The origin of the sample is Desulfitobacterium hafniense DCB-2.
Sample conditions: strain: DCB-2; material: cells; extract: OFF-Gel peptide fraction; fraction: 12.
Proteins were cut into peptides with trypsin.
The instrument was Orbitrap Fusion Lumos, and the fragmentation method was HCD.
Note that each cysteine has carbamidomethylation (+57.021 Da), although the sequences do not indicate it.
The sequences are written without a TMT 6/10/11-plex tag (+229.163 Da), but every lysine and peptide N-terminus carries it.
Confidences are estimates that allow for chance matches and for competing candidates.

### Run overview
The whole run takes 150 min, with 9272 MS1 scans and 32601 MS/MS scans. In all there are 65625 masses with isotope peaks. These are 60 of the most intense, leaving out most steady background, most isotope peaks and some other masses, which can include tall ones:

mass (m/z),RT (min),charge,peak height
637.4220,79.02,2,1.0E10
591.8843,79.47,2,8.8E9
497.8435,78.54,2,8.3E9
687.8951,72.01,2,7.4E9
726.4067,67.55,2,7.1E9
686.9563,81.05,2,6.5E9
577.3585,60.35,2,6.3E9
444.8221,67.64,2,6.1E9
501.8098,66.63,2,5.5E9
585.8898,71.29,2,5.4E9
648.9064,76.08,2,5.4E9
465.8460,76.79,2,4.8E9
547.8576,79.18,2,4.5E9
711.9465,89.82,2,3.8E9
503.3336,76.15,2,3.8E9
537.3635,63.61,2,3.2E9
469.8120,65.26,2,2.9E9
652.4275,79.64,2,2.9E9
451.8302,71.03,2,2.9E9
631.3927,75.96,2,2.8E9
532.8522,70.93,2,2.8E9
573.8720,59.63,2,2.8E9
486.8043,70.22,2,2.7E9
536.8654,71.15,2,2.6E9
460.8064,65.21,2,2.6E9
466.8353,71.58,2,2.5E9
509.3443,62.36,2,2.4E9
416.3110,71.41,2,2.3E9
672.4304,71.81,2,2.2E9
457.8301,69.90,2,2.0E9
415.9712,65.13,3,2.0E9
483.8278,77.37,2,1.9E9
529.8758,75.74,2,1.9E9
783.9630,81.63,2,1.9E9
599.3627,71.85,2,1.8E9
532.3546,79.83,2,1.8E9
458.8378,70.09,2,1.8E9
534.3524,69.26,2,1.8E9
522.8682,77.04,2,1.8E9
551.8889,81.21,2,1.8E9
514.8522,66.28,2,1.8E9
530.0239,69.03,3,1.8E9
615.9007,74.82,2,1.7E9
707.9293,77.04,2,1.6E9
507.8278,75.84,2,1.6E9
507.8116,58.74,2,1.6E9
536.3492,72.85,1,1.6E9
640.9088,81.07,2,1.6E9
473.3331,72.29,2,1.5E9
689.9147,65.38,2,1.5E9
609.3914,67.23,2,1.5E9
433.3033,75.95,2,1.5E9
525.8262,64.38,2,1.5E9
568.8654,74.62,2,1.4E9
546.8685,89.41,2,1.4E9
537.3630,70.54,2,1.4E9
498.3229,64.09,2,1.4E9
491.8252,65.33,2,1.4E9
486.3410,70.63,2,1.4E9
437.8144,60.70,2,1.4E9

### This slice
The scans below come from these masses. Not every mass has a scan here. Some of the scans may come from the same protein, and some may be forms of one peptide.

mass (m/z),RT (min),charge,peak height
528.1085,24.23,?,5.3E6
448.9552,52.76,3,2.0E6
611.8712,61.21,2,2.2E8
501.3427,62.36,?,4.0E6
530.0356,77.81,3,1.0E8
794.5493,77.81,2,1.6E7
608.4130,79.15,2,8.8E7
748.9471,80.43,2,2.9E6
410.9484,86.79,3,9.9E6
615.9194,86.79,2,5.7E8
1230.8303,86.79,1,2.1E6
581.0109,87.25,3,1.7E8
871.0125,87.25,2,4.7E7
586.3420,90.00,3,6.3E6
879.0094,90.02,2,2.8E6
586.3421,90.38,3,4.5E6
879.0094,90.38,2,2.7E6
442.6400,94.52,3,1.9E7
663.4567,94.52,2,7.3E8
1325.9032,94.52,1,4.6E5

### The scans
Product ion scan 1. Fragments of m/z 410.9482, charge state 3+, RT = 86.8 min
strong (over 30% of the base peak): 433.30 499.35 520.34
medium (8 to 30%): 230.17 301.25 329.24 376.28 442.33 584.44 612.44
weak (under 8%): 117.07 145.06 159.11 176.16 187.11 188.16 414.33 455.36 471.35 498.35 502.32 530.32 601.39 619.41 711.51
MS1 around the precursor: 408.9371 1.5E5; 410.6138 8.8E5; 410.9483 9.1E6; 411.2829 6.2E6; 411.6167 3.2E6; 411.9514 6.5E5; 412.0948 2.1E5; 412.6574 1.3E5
Interpretation: VIGIVSGK 0.99
Protein: Iron-sulfur cluster carrier protein (Dhaf_1985, B8FRB0)
Annotation: 117.07 internal-SG-CO | 145.06 internal-SG | 159.11 internal-VS-CO | 187.11 internal-VS | 230.17 intact tag | 301.25 a(1) | 329.24 b(1) | 376.28 y(1) | 414.33 a(2) | 433.30 y(2) | 442.33 b(2) | 471.35 a(3) | 499.35 b(3) | 502.32 y(3)-H2O | 520.34 y(3) | 584.44 a(4) | 601.39 y(4)-H2O | 612.44 b(4) | 619.41 y(4) | 711.51 b(5)

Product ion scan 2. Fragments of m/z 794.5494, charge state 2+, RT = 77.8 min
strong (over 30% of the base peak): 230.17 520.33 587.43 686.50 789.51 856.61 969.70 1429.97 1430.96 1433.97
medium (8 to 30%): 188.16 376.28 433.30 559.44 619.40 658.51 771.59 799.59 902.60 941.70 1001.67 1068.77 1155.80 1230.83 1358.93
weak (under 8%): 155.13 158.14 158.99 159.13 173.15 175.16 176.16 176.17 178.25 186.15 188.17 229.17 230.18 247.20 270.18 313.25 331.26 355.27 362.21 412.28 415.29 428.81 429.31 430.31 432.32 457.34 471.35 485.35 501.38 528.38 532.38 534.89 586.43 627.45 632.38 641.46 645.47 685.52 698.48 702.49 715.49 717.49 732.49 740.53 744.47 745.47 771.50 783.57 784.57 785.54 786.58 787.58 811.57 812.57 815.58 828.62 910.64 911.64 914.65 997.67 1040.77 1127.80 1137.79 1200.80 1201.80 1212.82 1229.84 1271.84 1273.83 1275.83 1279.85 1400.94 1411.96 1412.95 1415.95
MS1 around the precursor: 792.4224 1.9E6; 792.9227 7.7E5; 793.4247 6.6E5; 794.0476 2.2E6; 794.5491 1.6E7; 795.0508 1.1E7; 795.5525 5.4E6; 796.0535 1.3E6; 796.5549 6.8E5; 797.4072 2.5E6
Against scan 1, the neutral mass is about 357.26 Da heavier. The peaks in common include that scan's y(1), y(2), y(3) and y(4). Moved by the same mass: scan 1's b(1) to 686.50 (b(2) here), b(2) to 799.59 (b(3) here), b(3) to 856.61 (b(4) here), b(4) to 969.70 (b(5) here), b(5) to 1068.77 (b(6) here).
Interpretation: KVIGIVSGK 0.99
Protein: Iron-sulfur cluster carrier protein (Dhaf_1985, B8FRB0)
Annotation: 230.17 intact tag | 270.18 internal-VIG | 376.28 y(1) | 415.29 y(2)-H2O | 428.81 b(4)++ | 433.30 y(2) | 485.35 b(5)++ | 520.33 y(3) | 534.89 b(6)++ | 559.44 a(1) | 587.43 b(1) | 619.40 y(4) | 658.51 a(2) | 686.50 b(2) | 732.49 y(5) | 771.50 y(6)-H2O | 771.59 a(3) | 785.54 p-H2O++ | 789.51 y(6) | 799.59 b(3) | 828.62 a(4) | 856.61 b(4) | 902.60 y(7) | 941.70 a(5) | 969.70 b(5) | 1001.67 y(8) | 1040.77 a(6) | 1068.77 b(6) | 1127.80 a(7) | 1137.79 b(7)-H2O | 1155.80 b(7) | 1212.82 b(8)

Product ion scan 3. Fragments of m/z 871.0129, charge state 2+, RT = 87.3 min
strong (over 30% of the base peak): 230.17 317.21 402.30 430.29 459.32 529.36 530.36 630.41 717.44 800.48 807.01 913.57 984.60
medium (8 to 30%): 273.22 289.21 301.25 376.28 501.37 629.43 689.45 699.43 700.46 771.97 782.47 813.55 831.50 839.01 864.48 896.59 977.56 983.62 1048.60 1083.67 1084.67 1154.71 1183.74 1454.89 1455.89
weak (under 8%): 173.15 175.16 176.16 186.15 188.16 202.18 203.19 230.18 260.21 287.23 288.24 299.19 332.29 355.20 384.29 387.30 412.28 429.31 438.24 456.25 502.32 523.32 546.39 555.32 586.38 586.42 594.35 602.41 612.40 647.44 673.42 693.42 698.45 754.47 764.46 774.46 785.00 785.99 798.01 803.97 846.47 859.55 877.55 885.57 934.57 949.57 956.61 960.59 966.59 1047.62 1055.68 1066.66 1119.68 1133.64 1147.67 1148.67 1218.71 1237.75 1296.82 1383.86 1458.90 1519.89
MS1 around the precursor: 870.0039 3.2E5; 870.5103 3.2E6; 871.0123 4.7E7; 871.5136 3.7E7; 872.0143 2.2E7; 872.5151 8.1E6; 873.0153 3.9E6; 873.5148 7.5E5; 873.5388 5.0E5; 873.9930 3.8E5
Interpretation: SLVTSM[+15.9949]LAVAM[+15.9949]K 0.99
Protein: Iron-sulfur cluster carrier protein (Dhaf_1985, B8FRB0)
Annotation: 230.17 intact tag | 289.21 a(1) | 317.21 b(1) | 376.28 y(1) | 402.30 a(2) | 412.28 b(2)-H2O | 430.29 b(2) | 459.32 y(2)-CH4SO | 501.37 a(3) | 523.32 y(2) | 529.36 b(3) | 530.36 y(3)-CH4SO | 594.35 y(3) | 602.41 a(4) | 612.40 b(4)-H2O | 629.43 y(4)-CH4SO | 630.41 b(4) | 689.45 a(5) | 693.42 y(4) | 699.43 b(5)-H2O | 700.46 y(5)-CH4SO | 717.44 b(5) | 764.46 y(5) | 800.48 b(6)-CH4SO | 813.55 y(6)-CH4SO | 839.01 p-CH4SO++ | 846.47 b(6)-H2O | 864.48 b(6) | 877.55 y(6) | 913.57 b(7)-CH4SO | 949.57 a(7) | 960.59 y(7)-CH4SO | 977.56 b(7) | 984.60 b(8)-CH4SO | 1047.62 y(8)-CH4SO | 1048.60 b(8) | 1083.67 b(9)-CH4SO | 1084.67 b(9)-CH4SO isotope | 1119.68 a(9) | 1147.67 b(9) | 1148.67 y(9)-CH4SO | 1154.71 b(10)-CH4SO | 1218.71 b(10)

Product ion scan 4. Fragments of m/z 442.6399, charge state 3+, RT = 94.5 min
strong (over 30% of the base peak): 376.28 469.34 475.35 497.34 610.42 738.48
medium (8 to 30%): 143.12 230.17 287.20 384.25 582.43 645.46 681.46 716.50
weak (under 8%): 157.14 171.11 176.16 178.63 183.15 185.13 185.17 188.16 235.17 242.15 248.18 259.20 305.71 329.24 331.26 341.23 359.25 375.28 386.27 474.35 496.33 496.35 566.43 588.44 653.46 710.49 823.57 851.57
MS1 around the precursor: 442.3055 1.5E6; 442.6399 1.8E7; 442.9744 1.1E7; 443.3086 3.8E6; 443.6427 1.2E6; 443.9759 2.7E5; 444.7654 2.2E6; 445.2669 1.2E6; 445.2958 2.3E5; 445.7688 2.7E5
Interpretation: GPIIAGIVK 0.99
Protein: Iron-sulfur cluster carrier protein (Dhaf_1985, B8FRB0)
Annotation: 143.12 internal-GI-CO | 157.14 internal-IA-CO | 171.11 internal-GI | 185.13 internal-IA | 230.17 intact tag | 242.15 internal-IAG | 259.20 a(1) | 287.20 b(1) | 359.25 y(1)-NH3 | 376.28 y(1) | 384.25 b(2) | 469.34 a(3) | 475.35 y(2) | 497.34 b(3) | 582.43 a(4) | 588.44 y(3) | 610.42 b(4) | 645.46 y(4) | 653.46 a(5) | 681.46 b(5) | 710.49 a(6) | 716.50 y(5) | 738.48 b(6) | 823.57 a(7) | 851.57 b(7)

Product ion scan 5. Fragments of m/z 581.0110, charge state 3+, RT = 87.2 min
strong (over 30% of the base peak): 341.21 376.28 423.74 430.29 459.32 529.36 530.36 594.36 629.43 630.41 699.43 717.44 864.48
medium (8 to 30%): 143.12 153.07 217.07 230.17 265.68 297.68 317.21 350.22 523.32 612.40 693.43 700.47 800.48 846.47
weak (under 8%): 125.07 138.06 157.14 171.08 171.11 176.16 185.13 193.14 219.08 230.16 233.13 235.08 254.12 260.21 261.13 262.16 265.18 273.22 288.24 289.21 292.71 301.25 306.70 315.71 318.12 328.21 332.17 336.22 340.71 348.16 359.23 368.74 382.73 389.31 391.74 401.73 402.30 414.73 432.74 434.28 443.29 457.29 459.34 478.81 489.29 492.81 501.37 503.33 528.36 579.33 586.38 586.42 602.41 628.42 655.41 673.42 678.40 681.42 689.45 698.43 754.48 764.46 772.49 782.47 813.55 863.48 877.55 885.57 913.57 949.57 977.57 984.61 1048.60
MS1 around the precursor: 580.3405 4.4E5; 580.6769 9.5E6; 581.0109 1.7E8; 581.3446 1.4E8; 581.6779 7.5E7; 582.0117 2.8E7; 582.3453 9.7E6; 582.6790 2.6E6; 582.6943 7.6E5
The same neutral mass as scan 3, in a different charge state and at about the same time. The peaks in common include scan 3's b(7), b(8), y(1), y(2), y(3), y(4), y(5) and y(6).
Interpretation: SLVTSM[+15.9949]LAVAM[+15.9949]K 0.99
Protein: Iron-sulfur cluster carrier protein (Dhaf_1985, B8FRB0)
Annotation: 143.12 internal-AV-CO | 157.14 internal-LA-CO | 171.11 internal-AV | 185.13 internal-LA | 217.07 internal-SM[+15.9949]-H2O | 219.08 internal-AM[+15.9949] | 230.16 y(2)-CH4SO++ | 230.17 intact tag | 233.13 internal-M[+15.9949]L-CO | 235.08 internal-SM[+15.9949] | 261.13 internal-M[+15.9949]L | 262.16 y(2)++ | 265.68 y(3)-CH4SO++ | 289.21 a(1) | 297.68 y(3)++ | 317.21 b(1) | 332.17 internal-M[+15.9949]LA | 348.16 internal-SM[+15.9949]L | 376.28 y(1) | 382.73 y(5)++ | 402.30 a(2) | 430.29 b(2) | 459.32 y(2)-CH4SO | 501.37 a(3) | 523.32 y(2) | 529.36 b(3) | 530.36 y(3)-CH4SO | 594.36 y(3) | 602.41 a(4) | 612.40 b(4)-H2O | 629.43 y(4)-CH4SO | 630.41 b(4) | 689.45 a(5) | 693.43 y(4) | 699.43 b(5)-H2O | 700.47 y(5)-CH4SO | 717.44 b(5) | 764.46 y(5) | 800.48 b(6)-CH4SO | 813.55 y(6)-CH4SO | 846.47 b(6)-H2O | 864.48 b(6) | 877.55 y(6) | 913.57 b(7)-CH4SO | 949.57 a(7) | 977.57 b(7) | 984.61 b(8)-CH4SO | 1048.60 b(8)

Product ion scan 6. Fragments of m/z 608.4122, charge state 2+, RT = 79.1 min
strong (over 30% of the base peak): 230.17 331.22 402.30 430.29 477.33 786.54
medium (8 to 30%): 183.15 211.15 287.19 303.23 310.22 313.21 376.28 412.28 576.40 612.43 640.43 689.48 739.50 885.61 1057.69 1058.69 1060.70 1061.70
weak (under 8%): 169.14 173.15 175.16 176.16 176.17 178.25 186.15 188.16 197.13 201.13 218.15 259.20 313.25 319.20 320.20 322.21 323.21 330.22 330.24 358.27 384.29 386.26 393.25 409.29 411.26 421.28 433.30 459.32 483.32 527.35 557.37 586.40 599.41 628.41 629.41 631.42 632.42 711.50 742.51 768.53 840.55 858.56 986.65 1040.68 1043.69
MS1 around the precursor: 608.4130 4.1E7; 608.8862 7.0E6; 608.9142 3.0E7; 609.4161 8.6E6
Interpretation: TVPILSK 0.90
Protein: Carbamoyl phosphate synthase large chain (carB, B8G1G9)
Annotation: 169.14 internal-VP-CO | 183.15 internal-PI-CO | 197.13 internal-VP | 201.13 internal-LS | 211.15 internal-PI | 230.17 intact tag | 303.23 a(1) | 310.22 internal-VPI | 331.22 b(1) | 358.27 y(1)-H2O | 376.28 y(1) | 402.30 a(2) | 411.26 internal-PILS | 412.28 b(2)-H2O | 430.29 b(2) | 527.35 b(3) | 576.40 y(3) | 599.41 p-H2O++ | 612.43 a(4) | 640.43 b(4) | 689.48 y(4) | 768.53 y(5)-H2O | 786.54 y(5) | 840.55 b(6) | 885.61 y(6)

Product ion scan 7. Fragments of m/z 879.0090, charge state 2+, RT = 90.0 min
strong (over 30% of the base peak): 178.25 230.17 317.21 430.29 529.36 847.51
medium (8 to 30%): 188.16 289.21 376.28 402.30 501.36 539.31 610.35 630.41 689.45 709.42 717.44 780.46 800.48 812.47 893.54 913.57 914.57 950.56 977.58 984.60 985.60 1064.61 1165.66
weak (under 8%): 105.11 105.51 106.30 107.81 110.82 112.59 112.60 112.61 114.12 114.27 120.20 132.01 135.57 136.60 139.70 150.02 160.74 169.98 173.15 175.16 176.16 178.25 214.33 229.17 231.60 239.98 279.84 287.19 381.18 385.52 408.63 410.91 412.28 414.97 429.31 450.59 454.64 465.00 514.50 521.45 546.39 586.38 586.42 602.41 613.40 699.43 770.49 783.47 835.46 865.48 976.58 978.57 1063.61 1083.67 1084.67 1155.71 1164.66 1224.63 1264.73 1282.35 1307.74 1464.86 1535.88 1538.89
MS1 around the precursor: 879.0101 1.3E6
Interpretation: SLVTSM[+15.9949]LAVSM[+15.9949]K 0.99
Protein: a variant or close relative of Iron-sulfur cluster carrier protein (Dhaf_1985, B8FRB0)
Annotation: 230.17 intact tag | 289.21 a(1) | 317.21 b(1) | 376.28 y(1) | 402.30 a(2) | 412.28 b(2)-H2O | 430.29 b(2) | 501.36 a(3) | 529.36 b(3) | 602.41 a(4) | 610.35 y(3) | 630.41 b(4) | 689.45 a(5) | 699.43 b(5)-H2O | 709.42 y(4) | 717.44 b(5) | 780.46 y(5) | 800.48 b(6)-CH4SO | 893.54 y(6) | 913.57 b(7)-CH4SO | 976.58 y(7)-CH4SO | 984.60 b(8)-CH4SO | 1063.61 y(8)-CH4SO | 1083.67 b(9)-CH4SO | 1164.66 y(9)-CH4SO

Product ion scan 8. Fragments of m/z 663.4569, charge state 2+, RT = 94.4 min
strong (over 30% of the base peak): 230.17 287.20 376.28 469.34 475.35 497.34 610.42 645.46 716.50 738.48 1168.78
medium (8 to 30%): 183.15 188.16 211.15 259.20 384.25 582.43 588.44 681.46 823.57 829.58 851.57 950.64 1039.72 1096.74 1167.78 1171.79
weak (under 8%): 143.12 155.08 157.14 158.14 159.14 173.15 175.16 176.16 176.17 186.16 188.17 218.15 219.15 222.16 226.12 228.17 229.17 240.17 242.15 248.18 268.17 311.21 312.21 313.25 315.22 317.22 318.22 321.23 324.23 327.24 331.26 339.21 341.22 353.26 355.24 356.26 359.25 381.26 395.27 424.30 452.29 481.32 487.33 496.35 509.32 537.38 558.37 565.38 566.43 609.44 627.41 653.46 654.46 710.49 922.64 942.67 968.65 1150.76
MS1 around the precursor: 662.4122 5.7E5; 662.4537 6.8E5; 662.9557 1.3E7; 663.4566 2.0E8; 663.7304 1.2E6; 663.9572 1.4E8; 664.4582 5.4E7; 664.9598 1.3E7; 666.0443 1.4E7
Same neutral mass as scan 4, in a different charge state and at about the same time. Recurring here: that scan's b(5), b(6), b(7), y(1), y(2), y(3), y(4) and y(5).
Interpretation: GPIIAGIVK 0.99
Protein: Iron-sulfur cluster carrier protein (Dhaf_1985, B8FRB0)
Annotation: 183.15 internal-PI-CO | 211.15 internal-PI | 230.17 intact tag | 242.15 internal-IAG | 259.20 a(1) | 287.20 b(1) | 324.23 internal-PII | 341.22 internal-AGIV | 355.24 internal-IIAG | 356.26 a(2) | 359.25 y(1)-NH3 | 376.28 y(1) | 384.25 b(2) | 395.27 internal-PIIA | 452.29 internal-PIIAG | 469.34 a(3) | 475.35 y(2) | 497.34 b(3) | 565.38 internal-PIIAGI | 582.43 a(4) | 588.44 y(3) | 610.42 b(4) | 645.46 y(4) | 653.46 a(5) | 654.46 p-H2O++ | 681.46 b(5) | 710.49 a(6) | 716.50 y(5) | 738.48 b(6) | 823.57 a(7) | 829.58 y(6) | 851.57 b(7) | 922.64 a(8) | 942.67 y(7) | 950.64 b(8) | 1039.72 y(8)

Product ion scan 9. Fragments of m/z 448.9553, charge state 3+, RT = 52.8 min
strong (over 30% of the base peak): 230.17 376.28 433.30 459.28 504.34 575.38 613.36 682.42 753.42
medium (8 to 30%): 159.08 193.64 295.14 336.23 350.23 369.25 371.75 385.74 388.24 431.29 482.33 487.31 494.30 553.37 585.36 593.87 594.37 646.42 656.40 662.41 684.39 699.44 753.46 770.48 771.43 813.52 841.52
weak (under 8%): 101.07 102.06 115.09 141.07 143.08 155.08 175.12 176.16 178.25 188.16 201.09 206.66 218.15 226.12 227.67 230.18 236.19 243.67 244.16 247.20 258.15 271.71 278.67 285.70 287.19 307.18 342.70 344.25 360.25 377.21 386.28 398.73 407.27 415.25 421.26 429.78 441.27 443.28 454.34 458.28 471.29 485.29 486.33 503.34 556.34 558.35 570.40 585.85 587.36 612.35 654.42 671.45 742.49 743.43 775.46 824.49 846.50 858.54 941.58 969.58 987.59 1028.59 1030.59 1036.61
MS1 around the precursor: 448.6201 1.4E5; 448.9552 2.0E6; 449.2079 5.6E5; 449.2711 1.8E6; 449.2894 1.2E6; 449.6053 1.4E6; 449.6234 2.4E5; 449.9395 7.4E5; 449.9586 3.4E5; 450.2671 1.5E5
Interpretation: RIAEAAQK 0.99
Protein: Exonuclease RNase T and DNA polymerase III (Dhaf_2950, B8FYQ0)
Annotation: 101.07 Q immonium | 102.06 E immonium | 193.64 b(1)++ | 230.17 intact tag | 244.16 y(2)-NH3++ | 285.70 b(3)++ | 350.23 b(4)++ | 376.28 y(1) | 385.74 b(5)++ | 386.28 b(1) | 421.26 b(6)++ | 443.28 p-NH3+++ | 482.33 b(2)-NH3 | 485.29 b(7)++ | 486.33 y(2)-H2O | 487.31 y(2)-NH3 | 504.34 y(2) | 553.37 b(3)-NH3 | 558.35 y(3)-NH3 | 570.40 b(3) | 575.38 y(3) | 646.42 y(4) | 671.45 a(4) | 682.42 b(4)-NH3 | 699.44 b(4) | 742.49 a(5) | 753.46 b(5)-NH3 | 770.48 b(5) | 775.46 y(5) | 813.52 a(6) | 824.49 b(6)-NH3 | 841.52 b(6) | 846.50 y(6) | 941.58 a(7) | 969.58 b(7)

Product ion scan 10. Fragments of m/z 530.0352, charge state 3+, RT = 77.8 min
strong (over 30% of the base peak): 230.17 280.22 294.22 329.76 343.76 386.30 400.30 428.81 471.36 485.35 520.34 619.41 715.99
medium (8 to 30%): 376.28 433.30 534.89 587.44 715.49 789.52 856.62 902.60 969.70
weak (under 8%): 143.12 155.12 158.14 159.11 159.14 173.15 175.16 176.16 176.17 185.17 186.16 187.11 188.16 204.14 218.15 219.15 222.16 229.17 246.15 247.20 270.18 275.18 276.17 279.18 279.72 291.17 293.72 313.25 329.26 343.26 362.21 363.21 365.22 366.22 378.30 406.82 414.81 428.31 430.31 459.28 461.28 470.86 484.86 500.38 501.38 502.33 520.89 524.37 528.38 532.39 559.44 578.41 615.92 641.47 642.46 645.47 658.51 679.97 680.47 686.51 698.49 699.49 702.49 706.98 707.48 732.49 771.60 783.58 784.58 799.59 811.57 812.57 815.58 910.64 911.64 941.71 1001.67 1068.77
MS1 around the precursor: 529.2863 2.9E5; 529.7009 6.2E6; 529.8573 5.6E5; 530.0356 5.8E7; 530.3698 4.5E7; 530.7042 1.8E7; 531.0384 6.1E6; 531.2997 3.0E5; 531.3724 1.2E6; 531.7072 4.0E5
Same neutral mass as scan 2, in a different charge state and at about the same time. Recurring here: that scan's y(1), y(2), y(3), y(4), y(5), y(6), y(7) and y(8).
Interpretation: KVIGIVSGK 0.99
Protein: Iron-sulfur cluster carrier protein (Dhaf_1985, B8FRB0)
Annotation: 159.11 internal-VS-CO | 187.11 internal-VS | 230.17 intact tag | 270.18 internal-VIG | 294.22 b(1)++ | 343.76 b(2)++ | 376.28 y(1) | 400.30 b(3)++ | 428.81 b(4)++ | 433.30 y(2) | 485.35 b(5)++ | 502.33 y(3)-H2O | 520.34 y(3) | 534.89 b(6)++ | 559.44 a(1) | 578.41 b(7)++ | 587.44 b(1) | 619.41 y(4) | 658.51 a(2) | 686.51 b(2) | 732.49 y(5) | 771.60 a(3) | 789.52 y(6) | 799.59 b(3) | 856.62 b(4) | 902.60 y(7) | 941.71 a(5) | 969.70 b(5) | 1001.67 y(8) | 1068.77 b(6)

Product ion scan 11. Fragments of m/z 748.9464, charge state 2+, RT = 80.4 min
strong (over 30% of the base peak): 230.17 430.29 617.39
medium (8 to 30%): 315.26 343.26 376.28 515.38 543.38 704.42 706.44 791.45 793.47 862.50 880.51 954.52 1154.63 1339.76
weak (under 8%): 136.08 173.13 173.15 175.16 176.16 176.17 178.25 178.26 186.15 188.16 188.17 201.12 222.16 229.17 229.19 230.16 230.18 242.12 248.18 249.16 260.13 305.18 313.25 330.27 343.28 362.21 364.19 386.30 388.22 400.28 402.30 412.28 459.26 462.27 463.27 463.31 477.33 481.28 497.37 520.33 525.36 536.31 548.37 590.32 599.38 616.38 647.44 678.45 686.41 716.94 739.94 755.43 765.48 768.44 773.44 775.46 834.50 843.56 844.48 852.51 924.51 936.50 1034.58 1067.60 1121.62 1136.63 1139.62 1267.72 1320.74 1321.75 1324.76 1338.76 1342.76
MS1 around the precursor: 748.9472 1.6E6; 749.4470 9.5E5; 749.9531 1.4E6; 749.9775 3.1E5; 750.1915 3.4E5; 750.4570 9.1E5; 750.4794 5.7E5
Interpretation: ISLYSSPGSK 0.99
Protein: Uncharacterized protein (Dhaf_2495, B8FUA9)
Annotation: 136.08 Y immonium | 173.13 internal-SL-CO | 201.12 internal-SL | 230.17 intact tag | 242.12 internal-SPG | 315.26 a(1) | 343.26 b(1) | 364.19 internal-SLY | 376.28 y(1) | 402.30 a(2) | 412.28 b(2)-H2O | 430.29 b(2) | 463.31 y(2) | 515.38 a(3) | 520.33 y(3) | 525.36 b(3)-H2O | 543.38 b(3) | 599.38 y(4)-H2O | 617.39 y(4) | 678.45 a(4) | 686.41 y(5)-H2O | 704.42 y(5) | 706.44 b(4) | 739.94 p-H2O++ | 765.48 a(5) | 773.44 y(6)-H2O | 775.46 b(5)-H2O | 791.45 y(6) | 793.47 b(5) | 852.51 a(6) | 862.50 b(6)-H2O | 880.51 b(6) | 936.50 y(7)-H2O | 954.52 y(7) | 1034.58 b(8) | 1067.60 y(8) | 1121.62 b(9) | 1136.63 y(9)-H2O | 1154.63 y(9)

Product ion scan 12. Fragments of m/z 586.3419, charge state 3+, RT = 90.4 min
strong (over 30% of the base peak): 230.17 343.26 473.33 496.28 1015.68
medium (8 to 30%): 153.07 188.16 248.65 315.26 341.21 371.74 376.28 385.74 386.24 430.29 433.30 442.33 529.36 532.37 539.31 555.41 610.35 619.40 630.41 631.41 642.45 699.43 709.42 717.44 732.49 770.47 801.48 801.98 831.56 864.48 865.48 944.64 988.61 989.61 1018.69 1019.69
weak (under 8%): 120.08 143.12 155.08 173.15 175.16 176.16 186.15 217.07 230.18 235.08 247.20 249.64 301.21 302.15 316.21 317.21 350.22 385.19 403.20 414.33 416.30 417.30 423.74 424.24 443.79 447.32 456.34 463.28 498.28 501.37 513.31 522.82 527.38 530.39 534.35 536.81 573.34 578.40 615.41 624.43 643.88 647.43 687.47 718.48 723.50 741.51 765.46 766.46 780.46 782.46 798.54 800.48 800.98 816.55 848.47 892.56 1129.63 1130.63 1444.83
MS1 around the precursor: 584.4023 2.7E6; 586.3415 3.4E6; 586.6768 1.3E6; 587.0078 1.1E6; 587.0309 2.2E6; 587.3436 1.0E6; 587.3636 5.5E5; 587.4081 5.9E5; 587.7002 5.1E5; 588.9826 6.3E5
Same neutral mass as scan 7, in a different charge state and at about the same time. Shared peaks include scan 7's b(2), b(3), b(4), b(5), y(1), y(3), y(4) and y(5).
Interpretation: SLVTSM[+15.9949]LAVSM[+15.9949]K 0.99
Protein: a variant or close relative of Iron-sulfur cluster carrier protein (Dhaf_1985, B8FRB0)
Annotation: 230.17 intact tag | 317.21 b(1) | 376.28 y(1) | 430.29 b(2) | 501.37 a(3) | 529.36 b(3) | 610.35 y(3) | 630.41 b(4) | 699.43 b(5)-H2O | 709.42 y(4) | 717.44 b(5) | 780.46 y(5) | 800.48 b(6)-CH4SO | 864.48 b(6)

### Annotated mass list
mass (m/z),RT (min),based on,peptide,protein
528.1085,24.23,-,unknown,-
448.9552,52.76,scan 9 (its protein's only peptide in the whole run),RIAEAAQK,Exonuclease RNase T and DNA polymerase III (B8FYQ0) (rests on one peptide)
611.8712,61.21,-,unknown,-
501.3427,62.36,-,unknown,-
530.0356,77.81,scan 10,KVIGIVSGK,Iron-sulfur cluster carrier protein (B8FRB0)
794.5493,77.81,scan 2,KVIGIVSGK,Iron-sulfur cluster carrier protein (B8FRB0)
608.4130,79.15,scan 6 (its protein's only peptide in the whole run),TVPILSK,carB (rests on one peptide)
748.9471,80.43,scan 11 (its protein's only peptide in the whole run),ISLYSSPGSK,Uncharacterized protein (B8FUA9) (rests on one peptide)
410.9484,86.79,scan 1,VIGIVSGK,Iron-sulfur cluster carrier protein (B8FRB0)
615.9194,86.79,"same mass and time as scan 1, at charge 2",VIGIVSGK,Iron-sulfur cluster carrier protein (B8FRB0)
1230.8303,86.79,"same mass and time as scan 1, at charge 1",VIGIVSGK,Iron-sulfur cluster carrier protein (B8FRB0)
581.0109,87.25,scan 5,SLVTSM[+15.9949]LAVAM[+15.9949]K,Iron-sulfur cluster carrier protein (B8FRB0)
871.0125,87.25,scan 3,SLVTSM[+15.9949]LAVAM[+15.9949]K,Iron-sulfur cluster carrier protein (B8FRB0)
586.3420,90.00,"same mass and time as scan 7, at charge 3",SLVTSM[+15.9949]LAVSM[+15.9949]K,a variant or close relative of Iron-sulfur cluster carrier protein (B8FRB0)
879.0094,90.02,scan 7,SLVTSM[+15.9949]LAVSM[+15.9949]K,a variant or close relative of Iron-sulfur cluster carrier protein (B8FRB0)
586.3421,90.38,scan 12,SLVTSM[+15.9949]LAVSM[+15.9949]K,a variant or close relative of Iron-sulfur cluster carrier protein (B8FRB0)
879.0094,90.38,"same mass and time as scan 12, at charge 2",SLVTSM[+15.9949]LAVSM[+15.9949]K,a variant or close relative of Iron-sulfur cluster carrier protein (B8FRB0)
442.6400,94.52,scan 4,GPIIAGIVK,Iron-sulfur cluster carrier protein (B8FRB0)
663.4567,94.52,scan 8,GPIIAGIVK,Iron-sulfur cluster carrier protein (B8FRB0)
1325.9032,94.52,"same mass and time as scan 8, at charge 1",GPIIAGIVK,Iron-sulfur cluster carrier protein (B8FRB0)

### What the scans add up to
- Scans 1, 2, 3, 4, 5, 7, 8, 10 and 12: 5 peptides of Iron-sulfur cluster carrier protein (Dhaf_1985, B8FRB0) or of its close relatives.